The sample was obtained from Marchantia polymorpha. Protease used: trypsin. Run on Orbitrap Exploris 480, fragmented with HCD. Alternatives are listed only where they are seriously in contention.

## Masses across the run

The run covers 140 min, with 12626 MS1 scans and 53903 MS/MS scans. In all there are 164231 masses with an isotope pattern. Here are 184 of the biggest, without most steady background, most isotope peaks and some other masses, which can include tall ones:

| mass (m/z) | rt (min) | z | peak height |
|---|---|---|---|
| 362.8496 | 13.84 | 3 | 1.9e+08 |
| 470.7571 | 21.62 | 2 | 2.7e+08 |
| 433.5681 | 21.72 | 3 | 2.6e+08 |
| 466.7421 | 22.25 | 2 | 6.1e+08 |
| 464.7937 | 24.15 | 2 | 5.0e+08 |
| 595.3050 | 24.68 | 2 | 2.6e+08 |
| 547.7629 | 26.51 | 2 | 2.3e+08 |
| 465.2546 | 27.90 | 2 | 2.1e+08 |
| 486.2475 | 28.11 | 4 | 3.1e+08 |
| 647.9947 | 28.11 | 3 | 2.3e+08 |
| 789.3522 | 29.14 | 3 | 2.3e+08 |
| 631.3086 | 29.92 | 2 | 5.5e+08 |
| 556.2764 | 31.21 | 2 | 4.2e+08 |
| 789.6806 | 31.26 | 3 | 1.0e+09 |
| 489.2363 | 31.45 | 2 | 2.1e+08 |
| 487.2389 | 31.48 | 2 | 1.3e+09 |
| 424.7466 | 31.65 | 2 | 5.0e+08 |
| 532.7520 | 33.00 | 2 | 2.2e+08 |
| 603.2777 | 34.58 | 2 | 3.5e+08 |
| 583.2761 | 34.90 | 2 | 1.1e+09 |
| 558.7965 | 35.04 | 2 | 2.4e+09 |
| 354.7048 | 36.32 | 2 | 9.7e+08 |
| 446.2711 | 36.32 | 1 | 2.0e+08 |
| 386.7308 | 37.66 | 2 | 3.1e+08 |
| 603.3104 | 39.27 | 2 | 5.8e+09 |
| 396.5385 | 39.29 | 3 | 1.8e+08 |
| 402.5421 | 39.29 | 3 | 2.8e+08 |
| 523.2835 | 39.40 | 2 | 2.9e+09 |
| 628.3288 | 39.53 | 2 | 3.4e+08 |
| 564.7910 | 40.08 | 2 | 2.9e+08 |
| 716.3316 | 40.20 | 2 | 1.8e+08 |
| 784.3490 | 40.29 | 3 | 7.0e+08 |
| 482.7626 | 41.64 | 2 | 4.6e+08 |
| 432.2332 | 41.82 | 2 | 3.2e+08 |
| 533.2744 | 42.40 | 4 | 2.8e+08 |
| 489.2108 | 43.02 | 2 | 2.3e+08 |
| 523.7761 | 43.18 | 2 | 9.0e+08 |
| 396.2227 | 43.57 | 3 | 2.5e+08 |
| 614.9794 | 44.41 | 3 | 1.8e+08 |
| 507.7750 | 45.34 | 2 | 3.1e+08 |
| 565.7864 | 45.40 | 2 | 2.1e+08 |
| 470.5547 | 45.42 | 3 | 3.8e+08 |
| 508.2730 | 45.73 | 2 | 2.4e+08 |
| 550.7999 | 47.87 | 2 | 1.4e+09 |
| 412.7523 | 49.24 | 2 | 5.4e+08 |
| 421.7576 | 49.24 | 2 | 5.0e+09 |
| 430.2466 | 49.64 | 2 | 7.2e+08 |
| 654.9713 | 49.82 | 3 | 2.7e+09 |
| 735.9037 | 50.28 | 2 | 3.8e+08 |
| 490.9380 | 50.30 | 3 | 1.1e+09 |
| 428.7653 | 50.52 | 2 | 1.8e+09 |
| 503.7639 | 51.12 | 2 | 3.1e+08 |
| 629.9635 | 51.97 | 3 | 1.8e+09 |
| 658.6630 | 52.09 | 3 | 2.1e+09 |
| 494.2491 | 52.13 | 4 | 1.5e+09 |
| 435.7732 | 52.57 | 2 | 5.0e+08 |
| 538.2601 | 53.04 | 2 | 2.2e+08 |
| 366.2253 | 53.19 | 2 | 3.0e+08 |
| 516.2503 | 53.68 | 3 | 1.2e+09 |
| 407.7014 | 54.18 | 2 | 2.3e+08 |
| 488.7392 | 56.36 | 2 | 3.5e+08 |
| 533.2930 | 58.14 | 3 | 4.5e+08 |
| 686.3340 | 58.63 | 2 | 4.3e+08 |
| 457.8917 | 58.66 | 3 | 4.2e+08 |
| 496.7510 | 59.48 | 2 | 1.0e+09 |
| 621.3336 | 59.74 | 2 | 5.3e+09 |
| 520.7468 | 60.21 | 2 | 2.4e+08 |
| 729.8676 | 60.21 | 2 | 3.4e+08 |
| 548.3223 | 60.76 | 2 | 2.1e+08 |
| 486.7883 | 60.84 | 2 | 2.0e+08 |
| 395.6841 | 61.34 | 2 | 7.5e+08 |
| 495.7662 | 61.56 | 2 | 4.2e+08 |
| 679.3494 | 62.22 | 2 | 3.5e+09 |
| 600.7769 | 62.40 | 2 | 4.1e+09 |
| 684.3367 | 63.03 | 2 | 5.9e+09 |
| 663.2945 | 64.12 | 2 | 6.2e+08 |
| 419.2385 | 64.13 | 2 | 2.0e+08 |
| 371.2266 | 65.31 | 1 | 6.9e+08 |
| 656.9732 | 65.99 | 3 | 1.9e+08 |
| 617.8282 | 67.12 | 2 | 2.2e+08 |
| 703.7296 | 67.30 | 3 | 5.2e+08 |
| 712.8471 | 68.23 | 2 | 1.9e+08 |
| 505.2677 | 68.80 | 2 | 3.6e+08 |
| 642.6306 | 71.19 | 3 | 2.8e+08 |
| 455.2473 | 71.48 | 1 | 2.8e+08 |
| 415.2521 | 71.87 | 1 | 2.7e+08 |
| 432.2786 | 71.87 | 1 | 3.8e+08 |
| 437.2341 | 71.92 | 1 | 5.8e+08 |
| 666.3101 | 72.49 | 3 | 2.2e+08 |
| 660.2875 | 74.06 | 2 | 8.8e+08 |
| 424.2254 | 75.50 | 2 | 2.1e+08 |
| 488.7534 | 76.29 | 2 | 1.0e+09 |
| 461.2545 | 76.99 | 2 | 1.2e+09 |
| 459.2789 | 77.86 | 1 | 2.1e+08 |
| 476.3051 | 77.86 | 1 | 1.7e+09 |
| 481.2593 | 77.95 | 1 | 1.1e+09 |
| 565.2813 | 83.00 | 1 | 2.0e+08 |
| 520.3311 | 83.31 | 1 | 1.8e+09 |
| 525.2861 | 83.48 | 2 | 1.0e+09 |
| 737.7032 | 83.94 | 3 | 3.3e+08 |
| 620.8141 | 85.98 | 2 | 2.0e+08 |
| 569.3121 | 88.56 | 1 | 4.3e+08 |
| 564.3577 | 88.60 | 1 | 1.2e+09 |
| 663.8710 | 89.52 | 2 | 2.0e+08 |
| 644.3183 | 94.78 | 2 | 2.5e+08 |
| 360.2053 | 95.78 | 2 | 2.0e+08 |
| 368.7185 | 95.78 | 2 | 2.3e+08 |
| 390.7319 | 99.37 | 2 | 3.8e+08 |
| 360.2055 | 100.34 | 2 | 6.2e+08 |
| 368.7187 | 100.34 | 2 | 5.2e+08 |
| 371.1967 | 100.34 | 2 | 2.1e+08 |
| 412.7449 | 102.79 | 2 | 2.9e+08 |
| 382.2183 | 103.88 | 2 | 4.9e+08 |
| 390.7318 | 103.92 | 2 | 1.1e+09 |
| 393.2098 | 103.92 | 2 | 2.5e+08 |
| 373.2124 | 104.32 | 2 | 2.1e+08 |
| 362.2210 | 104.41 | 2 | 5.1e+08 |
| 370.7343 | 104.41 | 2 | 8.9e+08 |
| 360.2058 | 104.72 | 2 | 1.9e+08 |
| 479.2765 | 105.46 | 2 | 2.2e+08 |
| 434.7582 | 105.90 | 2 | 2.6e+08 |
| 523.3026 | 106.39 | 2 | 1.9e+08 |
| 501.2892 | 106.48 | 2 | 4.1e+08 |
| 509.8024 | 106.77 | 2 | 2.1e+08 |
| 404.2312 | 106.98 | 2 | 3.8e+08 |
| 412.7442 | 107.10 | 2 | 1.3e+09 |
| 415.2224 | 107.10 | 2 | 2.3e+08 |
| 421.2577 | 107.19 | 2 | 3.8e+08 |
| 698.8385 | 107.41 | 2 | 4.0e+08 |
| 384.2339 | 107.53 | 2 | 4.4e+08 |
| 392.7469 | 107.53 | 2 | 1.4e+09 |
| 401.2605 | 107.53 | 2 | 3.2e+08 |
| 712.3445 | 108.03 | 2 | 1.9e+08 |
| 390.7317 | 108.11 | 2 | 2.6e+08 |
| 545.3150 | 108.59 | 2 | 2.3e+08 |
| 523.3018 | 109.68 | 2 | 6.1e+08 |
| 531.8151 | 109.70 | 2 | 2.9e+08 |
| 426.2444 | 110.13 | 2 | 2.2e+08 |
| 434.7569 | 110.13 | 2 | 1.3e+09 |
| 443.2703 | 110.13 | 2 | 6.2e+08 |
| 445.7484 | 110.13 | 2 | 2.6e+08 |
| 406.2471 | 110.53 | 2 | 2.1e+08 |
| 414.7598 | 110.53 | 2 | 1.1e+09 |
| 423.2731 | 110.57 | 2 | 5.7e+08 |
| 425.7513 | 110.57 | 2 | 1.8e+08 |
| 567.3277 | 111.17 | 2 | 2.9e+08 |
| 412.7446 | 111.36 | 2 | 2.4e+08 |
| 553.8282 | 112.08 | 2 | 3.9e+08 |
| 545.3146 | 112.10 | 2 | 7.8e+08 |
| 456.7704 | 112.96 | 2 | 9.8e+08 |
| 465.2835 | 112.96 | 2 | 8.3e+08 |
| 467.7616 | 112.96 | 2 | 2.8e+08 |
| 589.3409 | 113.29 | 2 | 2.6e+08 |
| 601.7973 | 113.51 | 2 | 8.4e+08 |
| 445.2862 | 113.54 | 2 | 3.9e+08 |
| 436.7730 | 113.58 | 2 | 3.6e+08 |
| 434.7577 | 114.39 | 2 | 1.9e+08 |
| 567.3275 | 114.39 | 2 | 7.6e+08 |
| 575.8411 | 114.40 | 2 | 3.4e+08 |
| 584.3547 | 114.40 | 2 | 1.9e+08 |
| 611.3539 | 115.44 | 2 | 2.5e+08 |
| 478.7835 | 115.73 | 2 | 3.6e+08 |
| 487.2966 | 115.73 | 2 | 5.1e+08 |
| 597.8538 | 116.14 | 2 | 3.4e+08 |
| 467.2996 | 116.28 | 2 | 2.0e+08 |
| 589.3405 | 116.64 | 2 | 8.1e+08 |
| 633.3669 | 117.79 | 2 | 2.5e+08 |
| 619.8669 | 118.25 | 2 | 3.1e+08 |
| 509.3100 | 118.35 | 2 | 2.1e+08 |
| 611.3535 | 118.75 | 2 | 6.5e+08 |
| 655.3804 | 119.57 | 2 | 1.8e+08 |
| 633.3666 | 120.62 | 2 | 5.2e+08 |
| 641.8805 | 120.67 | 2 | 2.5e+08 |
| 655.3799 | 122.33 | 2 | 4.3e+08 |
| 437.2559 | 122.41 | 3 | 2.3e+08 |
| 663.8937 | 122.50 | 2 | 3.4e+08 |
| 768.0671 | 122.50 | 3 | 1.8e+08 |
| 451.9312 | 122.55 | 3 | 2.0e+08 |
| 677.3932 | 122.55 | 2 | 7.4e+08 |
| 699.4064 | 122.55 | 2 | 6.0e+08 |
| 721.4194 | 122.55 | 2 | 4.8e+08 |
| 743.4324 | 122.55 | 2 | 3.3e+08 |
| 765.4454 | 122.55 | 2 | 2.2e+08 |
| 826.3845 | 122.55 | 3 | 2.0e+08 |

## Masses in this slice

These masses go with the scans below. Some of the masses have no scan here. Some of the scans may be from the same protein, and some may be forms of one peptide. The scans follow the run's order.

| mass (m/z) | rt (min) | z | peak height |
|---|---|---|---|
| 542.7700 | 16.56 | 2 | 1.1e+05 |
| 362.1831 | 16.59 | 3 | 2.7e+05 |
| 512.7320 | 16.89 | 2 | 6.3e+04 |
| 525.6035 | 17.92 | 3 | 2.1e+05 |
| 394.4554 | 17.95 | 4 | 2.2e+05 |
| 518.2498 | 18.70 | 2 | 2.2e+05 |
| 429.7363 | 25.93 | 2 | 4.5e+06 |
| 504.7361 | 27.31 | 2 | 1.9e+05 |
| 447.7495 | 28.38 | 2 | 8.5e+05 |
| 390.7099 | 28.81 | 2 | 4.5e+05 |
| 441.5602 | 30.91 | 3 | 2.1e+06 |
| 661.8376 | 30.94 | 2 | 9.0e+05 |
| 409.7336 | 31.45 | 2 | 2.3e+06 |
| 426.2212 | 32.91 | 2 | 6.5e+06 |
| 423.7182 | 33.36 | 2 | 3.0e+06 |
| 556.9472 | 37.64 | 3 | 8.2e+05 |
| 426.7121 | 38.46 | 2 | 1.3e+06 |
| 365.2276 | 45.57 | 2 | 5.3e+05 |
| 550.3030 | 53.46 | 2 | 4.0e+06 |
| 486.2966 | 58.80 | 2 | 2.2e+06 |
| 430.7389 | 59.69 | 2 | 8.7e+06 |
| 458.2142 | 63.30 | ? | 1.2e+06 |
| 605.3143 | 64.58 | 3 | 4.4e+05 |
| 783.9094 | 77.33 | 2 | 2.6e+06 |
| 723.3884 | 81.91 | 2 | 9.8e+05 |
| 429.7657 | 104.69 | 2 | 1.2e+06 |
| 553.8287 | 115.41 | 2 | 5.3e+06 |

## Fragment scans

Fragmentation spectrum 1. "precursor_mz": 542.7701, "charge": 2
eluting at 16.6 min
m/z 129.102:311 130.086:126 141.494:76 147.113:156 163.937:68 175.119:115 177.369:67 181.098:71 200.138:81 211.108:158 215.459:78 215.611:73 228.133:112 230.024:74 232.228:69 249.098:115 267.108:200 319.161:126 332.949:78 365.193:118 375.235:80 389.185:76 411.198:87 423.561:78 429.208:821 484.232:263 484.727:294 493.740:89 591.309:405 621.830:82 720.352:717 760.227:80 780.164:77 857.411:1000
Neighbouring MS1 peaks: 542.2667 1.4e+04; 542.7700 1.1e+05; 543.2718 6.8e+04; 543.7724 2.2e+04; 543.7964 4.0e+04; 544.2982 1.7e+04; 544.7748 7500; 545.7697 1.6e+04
Match: VQHESELSR (prob. 98%)
Protein: Uncharacterized protein (Mp_1g10040, A0AAF6ANH6)
Assignments:
175.119 → y1 +R
375.235 → y3 +LS
591.309 → y5 +SE
720.352 → y6 +E
857.411 → y7 +H
429.208 → y7^2
228.133 → b2 +VQ
365.193 → b3 +H
484.232 → y8-H2O^2
484.727 → y8-NH3^2
211.108 → b2-NH3
200.138 → a2
249.098 → int. HE-H2O
267.108 → int. HE

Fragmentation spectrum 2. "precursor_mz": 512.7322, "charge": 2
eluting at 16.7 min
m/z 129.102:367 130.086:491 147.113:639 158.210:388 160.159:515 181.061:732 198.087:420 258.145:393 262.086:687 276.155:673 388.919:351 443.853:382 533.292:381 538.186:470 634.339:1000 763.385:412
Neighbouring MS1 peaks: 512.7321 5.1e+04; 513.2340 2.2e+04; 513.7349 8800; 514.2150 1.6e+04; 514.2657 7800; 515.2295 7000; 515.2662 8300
Match: NM[Oxidation]ETSAVEK (prob. 99%)
Protein: DUF632 domain-containing protein (Mp_1g05030, A0AAF6ALM6)
Assignments:
147.113 → y1 +K
276.155 → y2 +E
533.292 → y5 +SAV
634.339 → y6 +T
763.385 → y7 +E
262.086 → b2 +NM[Oxidation]
129.102 → y1-H2O
130.086 → y1-NH3
258.145 → y2-H2O
198.087 → b2-CH4SO

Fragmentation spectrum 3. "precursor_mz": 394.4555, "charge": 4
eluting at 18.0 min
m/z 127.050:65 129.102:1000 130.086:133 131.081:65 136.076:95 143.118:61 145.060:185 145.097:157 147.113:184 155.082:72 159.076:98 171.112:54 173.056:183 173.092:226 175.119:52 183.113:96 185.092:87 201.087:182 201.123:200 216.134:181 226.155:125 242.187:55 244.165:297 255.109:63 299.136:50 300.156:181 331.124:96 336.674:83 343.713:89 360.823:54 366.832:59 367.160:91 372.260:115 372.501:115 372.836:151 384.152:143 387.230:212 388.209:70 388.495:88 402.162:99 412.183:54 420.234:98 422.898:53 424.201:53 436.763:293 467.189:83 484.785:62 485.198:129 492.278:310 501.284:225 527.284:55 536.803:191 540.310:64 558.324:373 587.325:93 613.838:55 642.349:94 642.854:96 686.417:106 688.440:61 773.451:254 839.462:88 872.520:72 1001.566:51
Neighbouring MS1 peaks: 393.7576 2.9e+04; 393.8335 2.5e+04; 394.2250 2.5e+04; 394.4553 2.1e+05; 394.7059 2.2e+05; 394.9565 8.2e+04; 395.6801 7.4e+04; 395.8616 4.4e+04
Match: TGN[Deamidated]GATAEVSKGEKPK (prob. 90%)
Protein: Protein translocase subunit SecA (Mp_5g09750, A0AAF6BGP6)
Assignments:
147.113 → y1 +K
244.165 → y2 +P
372.260 → y3 +K
558.324 → y5 +GE
686.417 → y6 +K
343.713 → y6^2
773.451 → y7 +S
387.230 → y7^2
872.520 → y8 +V
436.763 → y8^2
1001.566 → y9 +E
501.284 → y9^2
536.803 → y10^2 +A
587.325 → y11^2 +T
159.076 → b2 +TG
331.124 → b4 +N[Deamidated]G
402.162 → b5 +A
129.102 → y1-H2O
130.086 → y1-NH3
226.155 → y2-H2O
540.310 → y5-H2O
492.278 → y9-H2O^2
613.838 → y12-H2O^2
642.349 → y13-H2O^2
384.152 → b5-H2O
485.198 → b6-H2O
131.081 → a2
145.060 → int. GN[Deamidated]-CO
145.097 → int. AT-CO
155.082 → int. AT-H2O
173.056 → int. GN[Deamidated]
173.092 → int. AT
201.087 → int. AE
216.134 → int. SK
300.156 → int. AEV
642.854 → y13-H2O^2+i

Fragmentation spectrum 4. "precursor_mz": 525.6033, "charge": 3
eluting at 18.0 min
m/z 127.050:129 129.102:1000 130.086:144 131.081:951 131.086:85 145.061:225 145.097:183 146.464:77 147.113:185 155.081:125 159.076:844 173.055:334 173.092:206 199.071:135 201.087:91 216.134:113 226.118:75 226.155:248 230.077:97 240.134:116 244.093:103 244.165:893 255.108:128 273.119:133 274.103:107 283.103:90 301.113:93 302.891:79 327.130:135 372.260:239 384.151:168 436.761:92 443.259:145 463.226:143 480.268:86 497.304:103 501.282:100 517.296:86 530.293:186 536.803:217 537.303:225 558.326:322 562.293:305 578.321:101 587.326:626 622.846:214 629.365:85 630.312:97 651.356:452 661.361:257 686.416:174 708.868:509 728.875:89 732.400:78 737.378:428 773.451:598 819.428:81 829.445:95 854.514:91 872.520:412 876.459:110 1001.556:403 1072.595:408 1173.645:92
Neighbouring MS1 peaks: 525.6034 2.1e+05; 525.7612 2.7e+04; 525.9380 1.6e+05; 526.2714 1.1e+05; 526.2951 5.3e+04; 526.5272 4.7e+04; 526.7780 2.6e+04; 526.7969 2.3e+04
Same neutral mass as scan 3, at another charge and at about the same time. Shared peaks include that scan's y6, y7, y8, y8^2, y9, y9^2, y10^2 and y11^2.
Match: TGN[Deamidated]GATAEVSKGEKPK (prob. 98%)
Protein: Protein translocase subunit SecA (Mp_5g09750, A0AAF6BGP6)
Assignments:
147.113 → y1 +K
244.165 → y2 +P
372.260 → y3 +K
558.326 → y5 +GE
686.416 → y6 +K
773.451 → y7 +S
872.520 → y8 +V
436.761 → y8^2
1001.556 → y9 +E
501.282 → y9^2
1072.595 → y10 +A
536.803 → y10^2
1173.645 → y11 +T
587.326 → y11^2
622.846 → y12^2 +A
651.356 → y13^2 +G
708.868 → y14^2 +N[Deamidated]
737.378 → y15^2 +G
159.076 → b2 +TG
274.103 → b3 +N[Deamidated]
129.102 → y1-H2O
130.086 → y1-NH3
226.155 → y2-H2O
854.514 → y8-H2O
578.321 → y11-H2O^2
384.151 → b5-H2O
131.081 → a2
145.061 → int. GN[Deamidated]-CO
145.097 → int. AT-CO
155.081 → int. AT-H2O
173.055 → int. GN[Deamidated]
173.092 → int. AT
201.087 → int. AE
216.134 → int. SK
230.077 → int. GN[Deamidated]G
244.093 → int. N[Deamidated]GA
301.113 → int. GN[Deamidated]GA
443.259 → int. KGEK
537.303 → y10^2+i

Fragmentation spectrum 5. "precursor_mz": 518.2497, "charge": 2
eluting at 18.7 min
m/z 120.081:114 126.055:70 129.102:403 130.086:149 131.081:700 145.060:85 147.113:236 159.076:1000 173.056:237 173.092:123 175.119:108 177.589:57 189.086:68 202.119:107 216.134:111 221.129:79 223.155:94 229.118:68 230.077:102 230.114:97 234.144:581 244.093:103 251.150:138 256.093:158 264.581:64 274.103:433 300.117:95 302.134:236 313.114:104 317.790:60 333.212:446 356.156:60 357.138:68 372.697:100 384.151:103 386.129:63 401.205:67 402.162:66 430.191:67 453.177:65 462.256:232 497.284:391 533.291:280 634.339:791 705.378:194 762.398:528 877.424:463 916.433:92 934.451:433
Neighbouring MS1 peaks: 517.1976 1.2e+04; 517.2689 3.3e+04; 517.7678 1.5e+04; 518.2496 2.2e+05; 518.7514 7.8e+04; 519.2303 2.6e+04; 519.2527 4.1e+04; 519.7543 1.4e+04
Against scan 4, the neutral mass is about 539.30 Da lighter. The peaks in common include that scan's b2, b3 and y1. Moved by the same mass: scan 4's y7 to 234.144 (y2 here), y8 to 333.212 (y3 here), y9 to 462.256 (y4 here), y10 to 533.291 (y5 here), y11 to 634.339 (y6 here).
Match: TGN[Deamidated]GATAEVSK (prob. 99%)
Protein: Protein translocase subunit SecA (Mp_5g09750, A0AAF6BGP6)
Assignments:
147.113 → y1 +K
234.144 → y2 +S
333.212 → y3 +V
462.256 → y4 +E
533.291 → y5 +A
634.339 → y6 +T
705.378 → y7 +A
762.398 → y8 +G
877.424 → y9 +N[Deamidated]
934.451 → y10 +G
159.076 → b2 +TG
274.103 → b3 +N[Deamidated]
402.162 → b5 +GA
129.102 → y1-H2O
130.086 → y1-NH3
216.134 → y2-H2O
372.697 → y8-H2O^2
916.433 → y10-H2O
256.093 → b3-H2O
313.114 → b4-H2O
384.151 → b5-H2O
131.081 → a2
145.060 → int. GN[Deamidated]-CO
173.056 → int. GN[Deamidated]
173.092 → int. AT
229.118 → int. EV
230.077 → int. GN[Deamidated]G
230.114 → int. GAT
244.093 → int. N[Deamidated]GA
302.134 → int. TAE
401.205 → int. TAEV

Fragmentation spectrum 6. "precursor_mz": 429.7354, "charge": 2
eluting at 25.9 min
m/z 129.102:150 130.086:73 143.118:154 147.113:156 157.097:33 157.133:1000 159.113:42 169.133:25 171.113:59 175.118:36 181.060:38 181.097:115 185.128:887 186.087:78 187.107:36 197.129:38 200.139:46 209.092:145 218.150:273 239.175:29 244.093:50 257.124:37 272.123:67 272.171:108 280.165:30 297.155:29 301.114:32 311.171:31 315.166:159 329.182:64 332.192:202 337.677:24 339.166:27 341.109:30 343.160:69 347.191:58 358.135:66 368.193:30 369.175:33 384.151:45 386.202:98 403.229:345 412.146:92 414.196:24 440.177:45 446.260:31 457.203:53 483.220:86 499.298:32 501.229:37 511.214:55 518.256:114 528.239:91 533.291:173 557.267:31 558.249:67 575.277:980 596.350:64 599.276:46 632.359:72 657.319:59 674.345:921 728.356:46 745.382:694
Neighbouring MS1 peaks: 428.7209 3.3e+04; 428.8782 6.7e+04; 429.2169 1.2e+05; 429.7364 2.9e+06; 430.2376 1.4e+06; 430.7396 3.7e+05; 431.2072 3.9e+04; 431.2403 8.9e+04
Match: IAVGDANAK (prob. 99%)
Protein: C2 domain-containing protein (AXG93_1112s1290, A0A176WCK5)
Assignments:
147.113 → y1 +K
218.150 → y2 +A
332.192 → y3 +N
403.229 → y4 +A
518.256 → y5 +D
575.277 → y6 +G
674.345 → y7 +V
337.677 → y7^2
745.382 → y8 +A
185.128 → b2 +IA
129.102 → y1-H2O
130.086 → y1-NH3
200.139 → y2-H2O
315.166 → y3-NH3
386.202 → y4-NH3
501.229 → y5-NH3
557.267 → y6-H2O
558.249 → y6-NH3
657.319 → y7-NH3
728.356 → y8-NH3
157.133 → a2
143.118 → int. AV-CO
157.097 → int. VG
171.113 → int. AV
186.087 → int. AN
244.093 → int. GDA
257.124 → int. ANA
272.123 → int. VGD
301.114 → int. DAN
343.160 → int. AVGD
358.135 → int. GDAN
Probably co-isolated: EPVSVEAK/2 at m/z 429.73, with y3 347.191, y4 446.260, y5 533.291, y6 632.359

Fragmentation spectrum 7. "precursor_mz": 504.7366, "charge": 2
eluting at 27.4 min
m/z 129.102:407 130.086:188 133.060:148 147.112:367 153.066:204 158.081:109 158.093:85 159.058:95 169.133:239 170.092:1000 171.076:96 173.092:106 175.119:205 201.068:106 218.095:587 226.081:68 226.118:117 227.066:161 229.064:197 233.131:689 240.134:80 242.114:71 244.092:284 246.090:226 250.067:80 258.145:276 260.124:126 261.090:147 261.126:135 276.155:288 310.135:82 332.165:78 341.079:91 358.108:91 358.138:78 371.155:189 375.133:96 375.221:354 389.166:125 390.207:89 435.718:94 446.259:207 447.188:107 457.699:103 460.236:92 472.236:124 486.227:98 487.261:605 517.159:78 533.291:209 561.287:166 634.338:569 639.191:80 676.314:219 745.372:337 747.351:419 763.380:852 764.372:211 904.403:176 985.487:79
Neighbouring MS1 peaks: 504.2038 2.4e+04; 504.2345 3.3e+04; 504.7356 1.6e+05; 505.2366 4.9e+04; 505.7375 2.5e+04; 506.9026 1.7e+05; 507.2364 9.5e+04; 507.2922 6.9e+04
Compared with scan 2, this peptide measures about 15.99 Da lighter. Shared peaks include that scan's y1, y2, y5, y6 and y7. Shifted by that mass: that scan's b2 to 246.090.
Match: NMETSAVEK (prob. 99%)
Protein: DUF632 domain-containing protein (Mp_1g05030, A0AAF6ALM6)
Assignments:
147.112 → y1 +K
276.155 → y2 +E
375.221 → y3 +V
446.259 → y4 +A
533.291 → y5 +S
634.338 → y6 +T
763.380 → y7 +E
246.090 → b2 +NM
375.133 → b3 +E
129.102 → y1-H2O
130.086 → y1-NH3
258.145 → y2-H2O
745.372 → y7-H2O
229.064 → b2-NH3
358.108 → b3-NH3
218.095 → a2
242.114 → int. TSA-H2O
260.124 → int. TSA
389.166 → int. ETSA

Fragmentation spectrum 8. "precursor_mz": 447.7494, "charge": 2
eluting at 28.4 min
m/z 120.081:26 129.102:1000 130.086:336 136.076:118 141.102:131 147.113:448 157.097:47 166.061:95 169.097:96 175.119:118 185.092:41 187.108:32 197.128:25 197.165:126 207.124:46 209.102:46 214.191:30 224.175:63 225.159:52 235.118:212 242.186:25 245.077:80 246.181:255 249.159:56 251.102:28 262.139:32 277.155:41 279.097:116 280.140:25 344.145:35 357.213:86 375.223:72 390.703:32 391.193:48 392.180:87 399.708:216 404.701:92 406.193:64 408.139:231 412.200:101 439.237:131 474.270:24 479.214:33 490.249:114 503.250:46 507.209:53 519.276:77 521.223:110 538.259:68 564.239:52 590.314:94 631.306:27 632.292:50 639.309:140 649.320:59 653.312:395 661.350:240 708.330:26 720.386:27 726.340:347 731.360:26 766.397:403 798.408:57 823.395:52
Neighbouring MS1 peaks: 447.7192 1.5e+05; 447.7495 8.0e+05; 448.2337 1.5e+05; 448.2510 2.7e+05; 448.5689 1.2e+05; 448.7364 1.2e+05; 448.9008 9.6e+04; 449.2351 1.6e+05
Match: KLYDEVK (prob. 99%)
Protein: DUF632 domain-containing protein (Mp_1g05030, A0AAF6ALM6)
Assignments:
147.113 → y1 +K
246.181 → y2 +V
375.223 → y3 +E
490.249 → y4 +D
653.312 → y5 +Y
766.397 → y6 +L
242.186 → b2 +KL
649.320 → b5 +YDE
129.102 → y1-H2O
130.086 → y1-NH3
357.213 → y3-H2O
224.175 → b2-H2O
225.159 → b2-NH3
503.250 → b4-NH3
631.306 → b5-H2O
632.292 → b5-NH3
731.360 → b6-NH3
214.191 → a2
439.237 → parent-NH3^2
344.145 → int. DEV
392.180 → int. LYD
408.139 → int. YDE
507.209 → int. YDEV
521.223 → int. LYDE
136.076 → imm(Y)

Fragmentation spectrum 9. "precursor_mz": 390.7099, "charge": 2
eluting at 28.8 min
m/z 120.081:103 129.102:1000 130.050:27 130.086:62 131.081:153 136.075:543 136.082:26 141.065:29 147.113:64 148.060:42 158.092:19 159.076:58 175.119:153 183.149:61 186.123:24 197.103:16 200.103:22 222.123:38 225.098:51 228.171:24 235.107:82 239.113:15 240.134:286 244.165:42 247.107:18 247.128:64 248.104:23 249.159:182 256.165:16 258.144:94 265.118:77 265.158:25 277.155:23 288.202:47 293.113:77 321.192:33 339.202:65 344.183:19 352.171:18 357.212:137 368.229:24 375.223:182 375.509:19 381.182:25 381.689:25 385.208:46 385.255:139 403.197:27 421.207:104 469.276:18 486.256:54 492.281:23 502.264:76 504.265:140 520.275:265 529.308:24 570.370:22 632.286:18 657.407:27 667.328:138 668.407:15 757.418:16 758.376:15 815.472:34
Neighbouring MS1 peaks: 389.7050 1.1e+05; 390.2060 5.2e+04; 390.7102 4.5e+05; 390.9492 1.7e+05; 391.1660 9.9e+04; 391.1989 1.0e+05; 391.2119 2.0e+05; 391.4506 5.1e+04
Match: unassigned

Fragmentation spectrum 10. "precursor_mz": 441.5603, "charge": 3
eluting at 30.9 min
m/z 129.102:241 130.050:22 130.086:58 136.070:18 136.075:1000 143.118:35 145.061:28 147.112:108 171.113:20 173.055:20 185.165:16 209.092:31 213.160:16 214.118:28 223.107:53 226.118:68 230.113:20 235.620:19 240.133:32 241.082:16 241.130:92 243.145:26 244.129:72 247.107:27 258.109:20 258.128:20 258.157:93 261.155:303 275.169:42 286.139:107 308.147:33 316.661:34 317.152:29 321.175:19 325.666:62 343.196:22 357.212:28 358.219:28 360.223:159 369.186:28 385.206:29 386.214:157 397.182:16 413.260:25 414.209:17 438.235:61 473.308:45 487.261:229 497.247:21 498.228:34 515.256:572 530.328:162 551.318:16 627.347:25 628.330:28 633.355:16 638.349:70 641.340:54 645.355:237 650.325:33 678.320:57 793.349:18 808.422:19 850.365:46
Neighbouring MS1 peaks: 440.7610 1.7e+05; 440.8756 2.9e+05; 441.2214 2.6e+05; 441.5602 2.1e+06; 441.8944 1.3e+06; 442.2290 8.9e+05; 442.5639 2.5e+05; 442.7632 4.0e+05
Match: TRQEYN[Deamidated]GLVNK (prob. 99%)
Protein: Protein translocase subunit SecA (Mp_5g09750, A0AAF6BGP6)
Assignments:
147.112 → y1 +K
261.155 → y2 +N
360.223 → y3 +V
473.308 → y4 +L
530.328 → y5 +G
645.355 → y6 +N[Deamidated]
808.422 → y7 +Y
258.157 → b2 +TR
386.214 → b3 +Q
515.256 → b4 +E
678.320 → b5 +Y
793.349 → b6 +N[Deamidated]
850.365 → b7 +G
129.102 → y1-H2O
130.086 → y1-NH3
243.145 → y2-H2O
244.129 → y2-NH3
343.196 → y3-NH3
628.330 → y6-NH3
241.130 → b2-NH3
369.186 → b3-NH3
497.247 → b4-H2O
498.228 → b4-NH3
358.219 → a3
487.261 → a4
650.325 → a5
143.118 → int. GL-CO
145.061 → int. N[Deamidated]G-CO
171.113 → int. GL
173.055 → int. N[Deamidated]G
185.165 → int. LV-CO
213.160 → int. LV
214.118 → int. VN
230.113 → int. QE-CO
258.109 → int. QE
286.139 → int. N[Deamidated]GL
385.206 → int. N[Deamidated]GLV
414.209 → int. RQE
136.075 → imm(Y)

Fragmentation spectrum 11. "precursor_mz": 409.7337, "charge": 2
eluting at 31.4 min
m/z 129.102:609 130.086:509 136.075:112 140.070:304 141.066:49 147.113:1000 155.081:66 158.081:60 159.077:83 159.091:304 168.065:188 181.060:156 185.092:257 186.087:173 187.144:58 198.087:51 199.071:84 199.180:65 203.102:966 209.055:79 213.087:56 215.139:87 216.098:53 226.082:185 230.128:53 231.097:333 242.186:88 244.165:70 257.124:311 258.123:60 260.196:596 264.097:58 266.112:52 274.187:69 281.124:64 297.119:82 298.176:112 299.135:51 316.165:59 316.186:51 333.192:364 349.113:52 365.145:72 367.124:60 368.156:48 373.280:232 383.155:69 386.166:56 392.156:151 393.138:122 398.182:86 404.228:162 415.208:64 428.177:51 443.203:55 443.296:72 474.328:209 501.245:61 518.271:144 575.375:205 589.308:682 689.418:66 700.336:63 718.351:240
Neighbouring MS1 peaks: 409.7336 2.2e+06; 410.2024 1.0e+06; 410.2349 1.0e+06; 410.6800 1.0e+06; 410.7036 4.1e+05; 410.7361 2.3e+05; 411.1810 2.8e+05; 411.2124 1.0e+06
Match: ENTTILK (prob. 99%)
Protein: Protein translocase subunit SecA (Mp_5g09750, A0AAF6BGP6)
Assignments:
147.113 → y1 +K
260.196 → y2 +L
373.280 → y3 +I
474.328 → y4 +T
575.375 → y5 +T
689.418 → y6 +N
129.102 → y1-H2O
130.086 → y1-NH3
242.186 → y2-H2O
226.082 → b2-H2O
428.177 → b4-H2O
216.098 → a2
298.176 → int. TTI-H2O
316.186 → int. TTI

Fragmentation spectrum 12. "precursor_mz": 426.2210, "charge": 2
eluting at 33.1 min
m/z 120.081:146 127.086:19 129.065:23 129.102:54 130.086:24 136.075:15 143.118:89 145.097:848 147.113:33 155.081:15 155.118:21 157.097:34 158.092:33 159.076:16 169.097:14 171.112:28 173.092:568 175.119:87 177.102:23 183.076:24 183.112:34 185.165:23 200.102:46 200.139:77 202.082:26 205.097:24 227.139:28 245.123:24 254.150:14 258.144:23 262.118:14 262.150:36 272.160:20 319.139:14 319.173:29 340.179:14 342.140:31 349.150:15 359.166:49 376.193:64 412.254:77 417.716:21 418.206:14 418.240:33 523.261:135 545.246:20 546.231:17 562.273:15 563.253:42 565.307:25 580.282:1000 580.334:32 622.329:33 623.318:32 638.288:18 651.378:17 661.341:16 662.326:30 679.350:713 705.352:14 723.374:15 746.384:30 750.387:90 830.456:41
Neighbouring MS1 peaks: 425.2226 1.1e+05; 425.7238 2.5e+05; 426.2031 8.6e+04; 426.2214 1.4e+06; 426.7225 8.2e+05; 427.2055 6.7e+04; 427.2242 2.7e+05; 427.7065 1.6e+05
Match: TAVGFNSR (prob. 99%)
Protein: Photosystem I reaction center subunit II, chloroplastic (AXG93_3017s1420, A0A176WIF1)
Assignments:
175.119 → y1 +R
262.150 → y2 +S
376.193 → y3 +N
523.261 → y4 +F
580.282 → y5 +G
679.350 → y6 +V
340.179 → y6^2
750.387 → y7 +A
173.092 → b2 +TA
272.160 → b3 +V
158.092 → y1-NH3
245.123 → y2-NH3
359.166 → y3-NH3
562.273 → y5-H2O
563.253 → y5-NH3
661.341 → y6-H2O
662.326 → y6-NH3
155.081 → b2-H2O
254.150 → b3-H2O
145.097 → a2
129.102 → int. VG-CO
143.118 → int. AV-CO
157.097 → int. VG
171.112 → int. AV
177.102 → int. GF-CO
202.082 → int. NS
205.097 → int. GF
262.118 → int. FN
319.139 → int. GFN
349.150 → int. FNS
418.206 → int. VGFN
120.081 → imm(F)

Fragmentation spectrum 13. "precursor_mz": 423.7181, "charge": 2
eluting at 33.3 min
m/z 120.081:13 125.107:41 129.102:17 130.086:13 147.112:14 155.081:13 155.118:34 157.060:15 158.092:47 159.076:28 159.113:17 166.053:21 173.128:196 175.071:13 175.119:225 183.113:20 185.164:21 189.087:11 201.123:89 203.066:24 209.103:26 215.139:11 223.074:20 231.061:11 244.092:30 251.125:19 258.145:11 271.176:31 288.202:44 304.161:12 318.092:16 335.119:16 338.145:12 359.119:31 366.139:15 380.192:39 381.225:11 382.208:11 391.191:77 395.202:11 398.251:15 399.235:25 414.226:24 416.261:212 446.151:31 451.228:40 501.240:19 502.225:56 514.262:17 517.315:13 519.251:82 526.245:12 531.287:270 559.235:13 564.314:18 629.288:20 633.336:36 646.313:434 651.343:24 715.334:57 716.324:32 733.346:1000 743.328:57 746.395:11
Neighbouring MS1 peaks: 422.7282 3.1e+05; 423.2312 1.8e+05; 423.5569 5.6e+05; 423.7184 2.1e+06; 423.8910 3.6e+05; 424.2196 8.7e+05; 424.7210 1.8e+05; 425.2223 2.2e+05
Match: LSDDQLR (prob. 99%)
Protein: Protein translocase subunit SecA (Mp_5g09750, A0AAF6BGP6)
Assignments:
175.119 → y1 +R
288.202 → y2 +L
416.261 → y3 +Q
531.287 → y4 +D
646.313 → y5 +D
733.346 → y6 +S
201.123 → b2 +LS
559.235 → b5 +DDQ
158.092 → y1-NH3
271.176 → y2-NH3
398.251 → y3-H2O
399.235 → y3-NH3
514.262 → y4-NH3
629.288 → y5-NH3
715.334 → y6-H2O
716.324 → y6-NH3
183.113 → b2-H2O
173.128 → a2
175.071 → int. SD-CO
203.066 → int. SD
231.061 → int. DD
244.092 → int. DQ
318.092 → int. SDD
359.119 → int. DDQ
446.151 → int. SDDQ
Probably co-isolated: LEHALSVQSER/3 at m/z 423.56, with y2 304.161, b3 380.192, y3 391.191, b4 451.228, y4 519.251, b5 564.314, b6 651.343

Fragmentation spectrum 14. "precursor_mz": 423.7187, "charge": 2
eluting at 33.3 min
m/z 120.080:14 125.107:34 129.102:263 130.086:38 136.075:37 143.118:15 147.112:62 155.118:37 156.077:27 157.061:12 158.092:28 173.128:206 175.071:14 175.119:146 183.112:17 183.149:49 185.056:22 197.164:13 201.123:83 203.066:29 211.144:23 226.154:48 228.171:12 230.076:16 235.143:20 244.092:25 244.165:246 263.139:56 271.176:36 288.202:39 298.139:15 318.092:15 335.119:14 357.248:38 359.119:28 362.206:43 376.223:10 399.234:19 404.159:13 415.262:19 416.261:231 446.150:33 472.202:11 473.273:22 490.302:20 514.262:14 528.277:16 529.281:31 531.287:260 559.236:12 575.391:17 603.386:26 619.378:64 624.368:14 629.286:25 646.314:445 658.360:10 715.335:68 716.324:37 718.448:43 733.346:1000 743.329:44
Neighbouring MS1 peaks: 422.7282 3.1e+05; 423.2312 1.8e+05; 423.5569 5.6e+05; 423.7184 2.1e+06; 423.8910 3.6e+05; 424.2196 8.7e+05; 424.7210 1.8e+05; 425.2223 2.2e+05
The same precursor as scan 13 and at about the same time. The peaks in common include that scan's b2, b5, y1, y2, y3, y4, y5 and y6.
Match: LSDDQLR (prob. 99%)
Protein: Protein translocase subunit SecA (Mp_5g09750, A0AAF6BGP6)
Assignments:
175.119 → y1 +R
288.202 → y2 +L
416.261 → y3 +Q
531.287 → y4 +D
646.314 → y5 +D
733.346 → y6 +S
201.123 → b2 +LS
559.236 → b5 +DDQ
158.092 → y1-NH3
271.176 → y2-NH3
399.234 → y3-NH3
514.262 → y4-NH3
629.286 → y5-NH3
715.335 → y6-H2O
716.324 → y6-NH3
183.112 → b2-H2O
298.139 → b3-H2O
173.128 → a2
175.071 → int. SD-CO
185.056 → int. SD-H2O
203.066 → int. SD
244.092 → int. DQ
318.092 → int. SDD
359.119 → int. DDQ
446.150 → int. SDDQ
472.202 → int. DDQL
Probably co-isolated: KVYVLPK/2 at m/z 423.77, with y1 147.112, b2 228.171, y2 244.165, y3 357.248, b4 490.302, b5 603.386, y5 619.378, y6 718.448

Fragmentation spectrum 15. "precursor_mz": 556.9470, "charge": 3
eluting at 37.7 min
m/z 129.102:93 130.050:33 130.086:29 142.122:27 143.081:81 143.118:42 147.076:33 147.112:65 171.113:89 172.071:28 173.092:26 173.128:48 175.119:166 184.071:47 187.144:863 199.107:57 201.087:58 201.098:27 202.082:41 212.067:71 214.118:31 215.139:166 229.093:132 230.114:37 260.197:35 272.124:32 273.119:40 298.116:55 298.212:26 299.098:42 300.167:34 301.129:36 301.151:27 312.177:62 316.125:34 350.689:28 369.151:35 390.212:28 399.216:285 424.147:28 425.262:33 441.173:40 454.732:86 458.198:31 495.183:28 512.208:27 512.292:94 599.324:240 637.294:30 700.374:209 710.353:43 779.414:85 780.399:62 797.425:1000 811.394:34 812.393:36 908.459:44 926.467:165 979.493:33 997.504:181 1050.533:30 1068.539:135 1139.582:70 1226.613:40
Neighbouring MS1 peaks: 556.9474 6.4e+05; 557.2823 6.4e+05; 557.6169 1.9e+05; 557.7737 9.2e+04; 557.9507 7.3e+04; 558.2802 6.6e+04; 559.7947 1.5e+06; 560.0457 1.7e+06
Match: TLNNSAAAEPTSSLHR (prob. 99%)
Protein: DUF632 domain-containing protein (Mp_1g05030, A0AAF6ALM6)
Assignments:
175.119 → y1 +R
312.177 → y2 +H
425.262 → y3 +L
512.292 → y4 +S
599.324 → y5 +S
300.167 → y5^2
700.374 → y6 +T
350.689 → y6^2
797.425 → y7 +P
399.216 → y7^2
926.467 → y8 +E
997.504 → y9 +A
1068.539 → y10 +A
1139.582 → y11 +A
1226.613 → y12 +S
215.139 → b2 +TL
779.414 → y7-H2O
780.399 → y7-NH3
390.212 → y7-H2O^2
908.459 → y8-H2O
454.732 → y8-H2O^2
979.493 → y9-H2O
1050.533 → y10-H2O
187.144 → a2
143.081 → int. AA
171.113 → int. PT-CO
173.092 → int. AE-CO
184.071 → int. NS-H2O
199.107 → int. PT
201.087 → int. AE
201.098 → int. NN-CO
202.082 → int. NS
214.118 → int. AAA
229.093 → int. NN
230.114 → int. SAA
272.124 → int. AAE
273.119 → int. NSA
298.116 → int. NNS-H2O
301.151 → int. SAAA
316.125 → int. NNS

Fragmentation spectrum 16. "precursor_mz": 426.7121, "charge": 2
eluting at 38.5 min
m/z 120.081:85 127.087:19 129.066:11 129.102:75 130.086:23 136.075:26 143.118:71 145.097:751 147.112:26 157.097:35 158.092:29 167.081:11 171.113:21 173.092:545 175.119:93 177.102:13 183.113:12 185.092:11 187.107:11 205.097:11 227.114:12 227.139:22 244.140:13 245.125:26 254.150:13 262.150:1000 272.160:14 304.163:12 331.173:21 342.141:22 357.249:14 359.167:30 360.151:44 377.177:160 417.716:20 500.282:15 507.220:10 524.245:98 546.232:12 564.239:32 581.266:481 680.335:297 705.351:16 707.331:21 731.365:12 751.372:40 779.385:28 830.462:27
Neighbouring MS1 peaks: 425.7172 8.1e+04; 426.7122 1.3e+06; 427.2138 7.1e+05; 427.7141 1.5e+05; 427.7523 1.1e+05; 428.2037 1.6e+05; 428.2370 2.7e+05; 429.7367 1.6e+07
Compared with scan 12, this peptide measures about 0.98 Da heavier. The peaks in common include that scan's b2, b3, y1 and y2. Moved by the same mass: that scan's y3 to 377.177, y4 to 524.245, y5 to 581.266, y6 to 680.335, y7 to 751.372.
Match: TAVGFN[Deamidated]SR (prob. 99%)
Protein: Photosystem I reaction center subunit II, chloroplastic (AXG93_3017s1420, A0A176WIF1)
Assignments:
175.119 → y1 +R
262.150 → y2 +S
377.177 → y3 +N[Deamidated]
524.245 → y4 +F
581.266 → y5 +G
680.335 → y6 +V
751.372 → y7 +A
173.092 → b2 +TA
272.160 → b3 +V
158.092 → y1-NH3
244.140 → y2-H2O
245.125 → y2-NH3
359.167 → y3-H2O
360.151 → y3-NH3
507.220 → y4-NH3
564.239 → y5-NH3
254.150 → b3-H2O
145.097 → a2
129.102 → int. VG-CO
143.118 → int. AV-CO
157.097 → int. VG
171.113 → int. AV
177.102 → int. GF-CO
205.097 → int. GF
304.163 → int. VGF
120.081 → imm(F)

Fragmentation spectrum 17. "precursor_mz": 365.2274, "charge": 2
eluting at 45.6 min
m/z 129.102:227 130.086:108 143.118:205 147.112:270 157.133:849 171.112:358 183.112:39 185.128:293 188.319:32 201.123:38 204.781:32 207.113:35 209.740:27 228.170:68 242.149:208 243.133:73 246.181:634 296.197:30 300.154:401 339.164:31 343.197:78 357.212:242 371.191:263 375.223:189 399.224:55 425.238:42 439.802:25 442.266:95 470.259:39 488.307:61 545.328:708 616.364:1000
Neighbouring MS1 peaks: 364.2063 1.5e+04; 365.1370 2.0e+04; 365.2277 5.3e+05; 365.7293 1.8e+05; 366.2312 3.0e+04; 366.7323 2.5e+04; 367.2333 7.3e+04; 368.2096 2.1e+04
Match: LAGIEVK (prob. 99%)
Protein: Uncharacterized protein (Mp_1g10040, A0AAF6ANH6)
Assignments:
147.112 → y1 +K
246.181 → y2 +V
375.223 → y3 +E
488.307 → y4 +I
545.328 → y5 +G
616.364 → y6 +A
185.128 → b2 +LA
242.149 → b3 +G
129.102 → y1-H2O
130.086 → y1-NH3
228.170 → y2-H2O
357.212 → y3-H2O
157.133 → a2
143.118 → int. GI-CO
171.112 → int. GI
243.133 → int. IE
300.154 → int. GIE
371.191 → int. AGIE
399.224 → int. GIEV

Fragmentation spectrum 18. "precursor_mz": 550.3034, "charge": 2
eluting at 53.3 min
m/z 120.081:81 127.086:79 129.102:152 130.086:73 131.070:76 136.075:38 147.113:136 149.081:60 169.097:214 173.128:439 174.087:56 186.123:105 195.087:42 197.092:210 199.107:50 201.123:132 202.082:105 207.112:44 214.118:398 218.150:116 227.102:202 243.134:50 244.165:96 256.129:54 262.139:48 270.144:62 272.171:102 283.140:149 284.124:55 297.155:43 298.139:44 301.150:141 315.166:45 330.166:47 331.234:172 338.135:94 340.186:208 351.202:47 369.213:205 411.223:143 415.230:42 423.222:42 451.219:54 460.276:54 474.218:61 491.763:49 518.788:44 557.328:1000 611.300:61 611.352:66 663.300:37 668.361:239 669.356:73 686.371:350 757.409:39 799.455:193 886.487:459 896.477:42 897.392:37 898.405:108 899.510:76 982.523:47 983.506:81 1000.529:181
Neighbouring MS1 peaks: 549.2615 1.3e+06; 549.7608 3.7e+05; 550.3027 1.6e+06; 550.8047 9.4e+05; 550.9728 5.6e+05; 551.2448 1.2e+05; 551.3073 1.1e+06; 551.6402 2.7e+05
Match: VNSLEPELAK (prob. 99%)
Protein: Protein translocase subunit SecA (Mp_5g09750, A0AAF6BGP6)
Assignments:
147.113 → y1 +K
218.150 → y2 +A
331.234 → y3 +L
460.276 → y4 +E
557.328 → y5 +P
686.371 → y6 +E
799.455 → y7 +L
886.487 → y8 +S
1000.529 → y9 +N
214.118 → b2 +VN
301.150 → b3 +S
129.102 → y1-H2O
130.086 → y1-NH3
201.123 → y2-NH3
668.361 → y6-H2O
982.523 → y9-H2O
983.506 → y9-NH3
491.763 → y9-H2O^2
197.092 → b2-NH3
283.140 → b3-H2O
284.124 → b3-NH3
186.123 → a2
174.087 → int. NS-CO
199.107 → int. EP-CO
202.082 → int. NS
227.102 → int. EP
243.134 → int. LE
297.155 → int. NSL-H2O
315.166 → int. NSL
330.166 → int. SLE
340.186 → int. LEP
411.223 → int. PELA

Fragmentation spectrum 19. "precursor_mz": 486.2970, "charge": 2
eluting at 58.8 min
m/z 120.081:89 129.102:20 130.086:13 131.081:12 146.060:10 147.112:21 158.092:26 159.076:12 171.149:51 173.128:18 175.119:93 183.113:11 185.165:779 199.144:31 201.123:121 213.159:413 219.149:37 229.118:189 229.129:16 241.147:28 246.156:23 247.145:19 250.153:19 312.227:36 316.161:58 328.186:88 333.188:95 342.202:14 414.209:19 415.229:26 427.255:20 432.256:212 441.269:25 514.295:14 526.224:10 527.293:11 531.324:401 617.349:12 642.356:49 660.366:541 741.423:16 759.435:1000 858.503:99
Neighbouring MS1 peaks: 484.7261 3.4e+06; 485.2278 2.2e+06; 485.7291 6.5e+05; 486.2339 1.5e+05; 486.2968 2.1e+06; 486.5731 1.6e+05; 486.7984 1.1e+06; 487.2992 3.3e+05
Match: LVVEVVSAR (prob. 99%)
Protein: C2 domain-containing protein (AXG93_1112s1290, A0A176WCK5)
Assignments:
175.119 → y1 +R
246.156 → y2 +A
333.188 → y3 +S
432.256 → y4 +V
531.324 → y5 +V
660.366 → y6 +E
759.435 → y7 +V
858.503 → y8 +V
213.159 → b2 +LV
312.227 → b3 +V
441.269 → b4 +E
158.092 → y1-NH3
229.129 → y2-NH3
316.161 → y3-NH3
415.229 → y4-NH3
514.295 → y5-NH3
642.356 → y6-H2O
741.423 → y7-H2O
185.165 → a2
131.081 → int. SA-CO
159.076 → int. SA
171.149 → int. VV-CO
199.144 → int. VV
201.123 → int. VE-CO
229.118 → int. VE
328.186 → int. VVE
427.255 → int. VVEV

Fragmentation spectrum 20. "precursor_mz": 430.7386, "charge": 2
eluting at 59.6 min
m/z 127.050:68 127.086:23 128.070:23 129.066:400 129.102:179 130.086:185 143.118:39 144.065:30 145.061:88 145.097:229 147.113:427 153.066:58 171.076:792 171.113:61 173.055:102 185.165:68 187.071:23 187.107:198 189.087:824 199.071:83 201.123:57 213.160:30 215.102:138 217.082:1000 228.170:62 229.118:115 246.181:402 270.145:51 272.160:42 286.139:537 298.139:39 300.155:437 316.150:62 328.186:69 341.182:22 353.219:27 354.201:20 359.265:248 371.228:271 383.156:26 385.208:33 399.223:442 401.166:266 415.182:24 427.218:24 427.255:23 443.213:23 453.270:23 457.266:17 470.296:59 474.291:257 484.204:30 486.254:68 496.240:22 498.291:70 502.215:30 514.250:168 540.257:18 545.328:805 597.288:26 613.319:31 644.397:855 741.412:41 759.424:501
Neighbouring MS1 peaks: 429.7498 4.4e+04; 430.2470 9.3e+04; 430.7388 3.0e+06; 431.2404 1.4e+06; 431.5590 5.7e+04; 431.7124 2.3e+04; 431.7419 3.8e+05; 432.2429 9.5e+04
Match: ESGIDIVK (prob. 20%); alternatively ESGIDVIK (prob. 20%); alternatively anything else (prob. 60%)
These differ by one swap of neighbours.
Assignments under the best match:
147.113 → y1 +K
246.181 → y2 +V
359.265 → y3 +I
474.291 → y4 +D
644.397 → y6 +GI
217.082 → b2 +ES
502.215 → b5 +GID
129.102 → y1-H2O
130.086 → y1-NH3
228.170 → y2-H2O
457.266 → y4-NH3
199.071 → b2-H2O
484.204 → b5-H2O
597.288 → b6-H2O
189.087 → a2
286.139 → int. GID
328.186 → int. DIV
399.223 → int. GIDI

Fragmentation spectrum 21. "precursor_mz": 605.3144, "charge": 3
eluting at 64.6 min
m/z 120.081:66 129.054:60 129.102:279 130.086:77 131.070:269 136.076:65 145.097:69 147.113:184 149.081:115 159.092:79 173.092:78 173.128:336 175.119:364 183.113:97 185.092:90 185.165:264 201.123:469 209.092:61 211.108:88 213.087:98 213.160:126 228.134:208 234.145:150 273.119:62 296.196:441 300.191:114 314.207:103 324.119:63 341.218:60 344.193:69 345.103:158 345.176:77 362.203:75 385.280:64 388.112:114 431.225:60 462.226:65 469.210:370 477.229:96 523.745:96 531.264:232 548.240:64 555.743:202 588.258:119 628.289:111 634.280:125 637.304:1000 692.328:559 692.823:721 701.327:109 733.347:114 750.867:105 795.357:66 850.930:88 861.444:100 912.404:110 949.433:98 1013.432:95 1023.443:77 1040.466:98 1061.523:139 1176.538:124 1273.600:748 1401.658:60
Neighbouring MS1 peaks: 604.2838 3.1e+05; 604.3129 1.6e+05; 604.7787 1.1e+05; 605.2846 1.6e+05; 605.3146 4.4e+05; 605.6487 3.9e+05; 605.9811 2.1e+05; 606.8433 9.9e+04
Match: LSLVQPDAELRDDQSK (prob. 99%)
Protein: DUF632 domain-containing protein (Mp_1g05030, A0AAF6ALM6)
Assignments:
147.113 → y1 +K
234.145 → y2 +S
362.203 → y3 +Q
477.229 → y4 +D
861.444 → y7 +LRD
431.225 → y7^2
1061.523 → y9 +AE
531.264 → y9^2
1176.538 → y10 +D
1273.600 → y11 +P
637.304 → y11^2
1401.658 → y12 +Q
701.327 → y12^2
750.867 → y13^2 +V
850.930 → y15^2 +SL
201.123 → b2 +LS
314.207 → b3 +L
129.102 → y1-H2O
130.086 → y1-NH3
344.193 → y3-H2O
345.176 → y3-NH3
173.092 → y3-NH3^2
692.328 → y12-H2O^2
692.823 → y12-NH3^2
183.113 → b2-H2O
296.196 → b3-H2O
173.128 → a2
185.092 → int. PD-CO
185.165 → int. LV-CO
213.087 → int. PD
213.160 → int. LV
228.134 → int. VQ
300.191 → int. SLV
341.218 → int. LVQ

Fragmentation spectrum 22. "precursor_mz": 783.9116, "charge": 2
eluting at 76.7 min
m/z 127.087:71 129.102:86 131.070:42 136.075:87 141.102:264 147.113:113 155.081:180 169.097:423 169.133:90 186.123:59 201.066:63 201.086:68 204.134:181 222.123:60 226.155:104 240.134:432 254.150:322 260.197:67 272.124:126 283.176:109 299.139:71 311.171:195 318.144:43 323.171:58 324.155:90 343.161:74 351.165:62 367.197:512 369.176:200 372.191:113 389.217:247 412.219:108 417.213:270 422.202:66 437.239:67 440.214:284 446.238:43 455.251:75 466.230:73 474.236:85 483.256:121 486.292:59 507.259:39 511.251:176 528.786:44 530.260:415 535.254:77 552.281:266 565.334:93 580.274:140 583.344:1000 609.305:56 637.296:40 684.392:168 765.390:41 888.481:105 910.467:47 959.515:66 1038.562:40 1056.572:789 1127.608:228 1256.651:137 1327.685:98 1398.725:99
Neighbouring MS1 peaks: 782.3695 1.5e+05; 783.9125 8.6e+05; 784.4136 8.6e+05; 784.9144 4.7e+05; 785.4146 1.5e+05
Match: APAAEAPAGFTPPELK (prob. 99%)
Protein: Photosystem I reaction center subunit II, chloroplastic (AXG93_3017s1420, A0A176WIF1)
Assignments:
147.113 → y1 +K
260.197 → y2 +L
486.292 → y4 +PE
583.344 → y5 +P
684.392 → y6 +T
888.481 → y8 +GF
959.515 → y9 +A
1056.572 → y10 +P
528.786 → y10^2
1127.608 → y11 +A
1256.651 → y12 +E
1327.685 → y13 +A
1398.725 → y14 +A
169.097 → b2 +AP
240.134 → b3 +A
311.171 → b4 +A
440.214 → b5 +E
511.251 → b6 +A
129.102 → y1-H2O
565.334 → y5-H2O
1038.562 → y10-H2O
222.123 → b3-H2O
422.202 → b5-H2O
141.102 → a2
283.176 → a4
412.219 → a5
483.256 → a6
201.086 → int. AE
272.124 → int. AAE
324.155 → int. PPE
343.161 → int. AAEA
369.176 → int. PAAE
437.239 → int. PPEL
474.236 → int. PAGFT

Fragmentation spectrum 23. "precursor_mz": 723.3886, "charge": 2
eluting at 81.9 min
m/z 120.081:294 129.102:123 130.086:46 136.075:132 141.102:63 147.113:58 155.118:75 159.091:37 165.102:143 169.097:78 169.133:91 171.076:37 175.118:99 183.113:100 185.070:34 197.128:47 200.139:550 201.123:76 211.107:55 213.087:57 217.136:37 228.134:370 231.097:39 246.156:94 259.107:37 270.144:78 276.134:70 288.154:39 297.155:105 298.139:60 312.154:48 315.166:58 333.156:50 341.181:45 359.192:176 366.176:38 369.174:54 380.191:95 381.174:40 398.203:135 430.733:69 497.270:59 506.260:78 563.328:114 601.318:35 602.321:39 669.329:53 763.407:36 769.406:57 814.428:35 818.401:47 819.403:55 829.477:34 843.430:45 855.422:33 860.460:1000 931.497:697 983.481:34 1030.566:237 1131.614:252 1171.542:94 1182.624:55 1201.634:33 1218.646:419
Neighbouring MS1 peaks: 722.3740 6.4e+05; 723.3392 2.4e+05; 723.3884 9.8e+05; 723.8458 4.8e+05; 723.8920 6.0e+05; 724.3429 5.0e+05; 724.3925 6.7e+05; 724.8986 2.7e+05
Match: NLSTVAPAEFQIR (prob. 99%)
Protein: C2 domain-containing protein (AXG93_1112s1290, A0A176WCK5)
Assignments:
175.118 → y1 +R
563.328 → y4 +FQI
763.407 → y6 +AE
860.460 → y7 +P
430.733 → y7^2
931.497 → y8 +A
1030.566 → y9 +V
1131.614 → y10 +T
1218.646 → y11 +S
228.134 → b2 +NL
315.166 → b3 +S
843.430 → y7-NH3
601.318 → y11-NH3^2
211.107 → b2-NH3
297.155 → b3-H2O
298.139 → b3-NH3
398.203 → b4-H2O
497.270 → b5-H2O
200.139 → a2
141.102 → int. AP-CO
169.097 → int. AP
183.113 → int. LS-H2O
201.123 → int. LS
270.144 → int. STV-H2O
276.134 → int. FQ
288.154 → int. STV
359.192 → int. STVA
369.174 → int. APAE
120.081 → imm(F)

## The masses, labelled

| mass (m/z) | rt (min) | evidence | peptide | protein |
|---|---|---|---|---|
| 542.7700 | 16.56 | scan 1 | VQHESELSR | Uncharacterized protein (A0AAF6ANH6) |
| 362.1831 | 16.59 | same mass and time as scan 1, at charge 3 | VQHESELSR | Uncharacterized protein (A0AAF6ANH6) |
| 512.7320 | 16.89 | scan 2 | NM[Oxidation]ETSAVEK | DUF632 domain-containing protein (A0AAF6ALM6) |
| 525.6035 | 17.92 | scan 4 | TGN[Deamidated]GATAEVSKGEKPK | Protein translocase subunit SecA (A0AAF6BGP6) |
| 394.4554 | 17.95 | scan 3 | TGN[Deamidated]GATAEVSKGEKPK | Protein translocase subunit SecA (A0AAF6BGP6) |
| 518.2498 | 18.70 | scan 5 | TGN[Deamidated]GATAEVSK | Protein translocase subunit SecA (A0AAF6BGP6) |
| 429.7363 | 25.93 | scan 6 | IAVGDANAK | C2 domain-containing protein (A0A176WCK5) |
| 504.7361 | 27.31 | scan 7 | NMETSAVEK | DUF632 domain-containing protein (A0AAF6ALM6) |
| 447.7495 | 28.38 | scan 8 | KLYDEVK | DUF632 domain-containing protein (A0AAF6ALM6) |
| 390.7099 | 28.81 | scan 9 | unlabelled | - |
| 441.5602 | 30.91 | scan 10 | TRQEYN[Deamidated]GLVNK | Protein translocase subunit SecA (A0AAF6BGP6) |
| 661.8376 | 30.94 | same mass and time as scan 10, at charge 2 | TRQEYN[Deamidated]GLVNK | Protein translocase subunit SecA (A0AAF6BGP6) |
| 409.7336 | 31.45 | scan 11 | ENTTILK | Protein translocase subunit SecA (A0AAF6BGP6) |
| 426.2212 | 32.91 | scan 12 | TAVGFNSR | Photosystem I reaction center subunit II, chloroplastic (A0A176WIF1) |
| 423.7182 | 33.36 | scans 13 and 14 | LSDDQLR | Protein translocase subunit SecA (A0AAF6BGP6) |
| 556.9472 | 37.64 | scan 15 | TLNNSAAAEPTSSLHR | DUF632 domain-containing protein (A0AAF6ALM6) |
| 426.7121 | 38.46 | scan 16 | TAVGFN[Deamidated]SR | Photosystem I reaction center subunit II, chloroplastic (A0A176WIF1) |
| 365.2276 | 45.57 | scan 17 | LAGIEVK | Uncharacterized protein (A0AAF6ANH6) |
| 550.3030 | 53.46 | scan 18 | VNSLEPELAK | Protein translocase subunit SecA (A0AAF6BGP6) |
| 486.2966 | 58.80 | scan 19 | LVVEVVSAR | C2 domain-containing protein (A0A176WCK5) |
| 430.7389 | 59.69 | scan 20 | ESGIDIVK (only a guess) | - |
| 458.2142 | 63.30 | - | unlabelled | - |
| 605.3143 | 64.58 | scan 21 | LSLVQPDAELRDDQSK | DUF632 domain-containing protein (A0AAF6ALM6) |
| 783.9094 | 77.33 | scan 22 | APAAEAPAGFTPPELK | Photosystem I reaction center subunit II, chloroplastic (A0A176WIF1) |
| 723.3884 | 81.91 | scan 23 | NLSTVAPAEFQIR | C2 domain-containing protein (A0A176WCK5) |
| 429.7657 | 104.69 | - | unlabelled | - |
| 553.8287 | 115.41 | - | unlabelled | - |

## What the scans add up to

- Scans 1 and 17: 2 peptides of Uncharacterized protein (Mp_1g10040, A0AAF6ANH6). These scans cover residues 498-506 and 599-605 of its 727 residues.
- Scans 2, 7, 8, 15 and 21: 4 peptides of DUF632 domain-containing protein (Mp_1g05030, A0AAF6ALM6). These scans cover residues 280-288, 410-416, 515-530 and 567-582 of its 759 residues.
- Scans 3, 4, 5, 10, 11, 13, 14 and 18: 6 peptides of Protein translocase subunit SecA (Mp_5g09750, A0AAF6BGP6). These scans cover residues 120-154 and 1030-1045 of its 1058 residues.
- Scans 6, 19 and 23: 3 peptides of C2 domain-containing protein (AXG93_1112s1290, A0A176WCK5). These scans cover residues 8-16, 171-183 and 234-242 of its 1123 residues.
- Scans 12, 16 and 22: 2 peptides of Photosystem I reaction center subunit II, chloroplastic (AXG93_3017s1420, A0A176WIF1). These scans cover residues 65-80 and 187-194 of its 226 residues.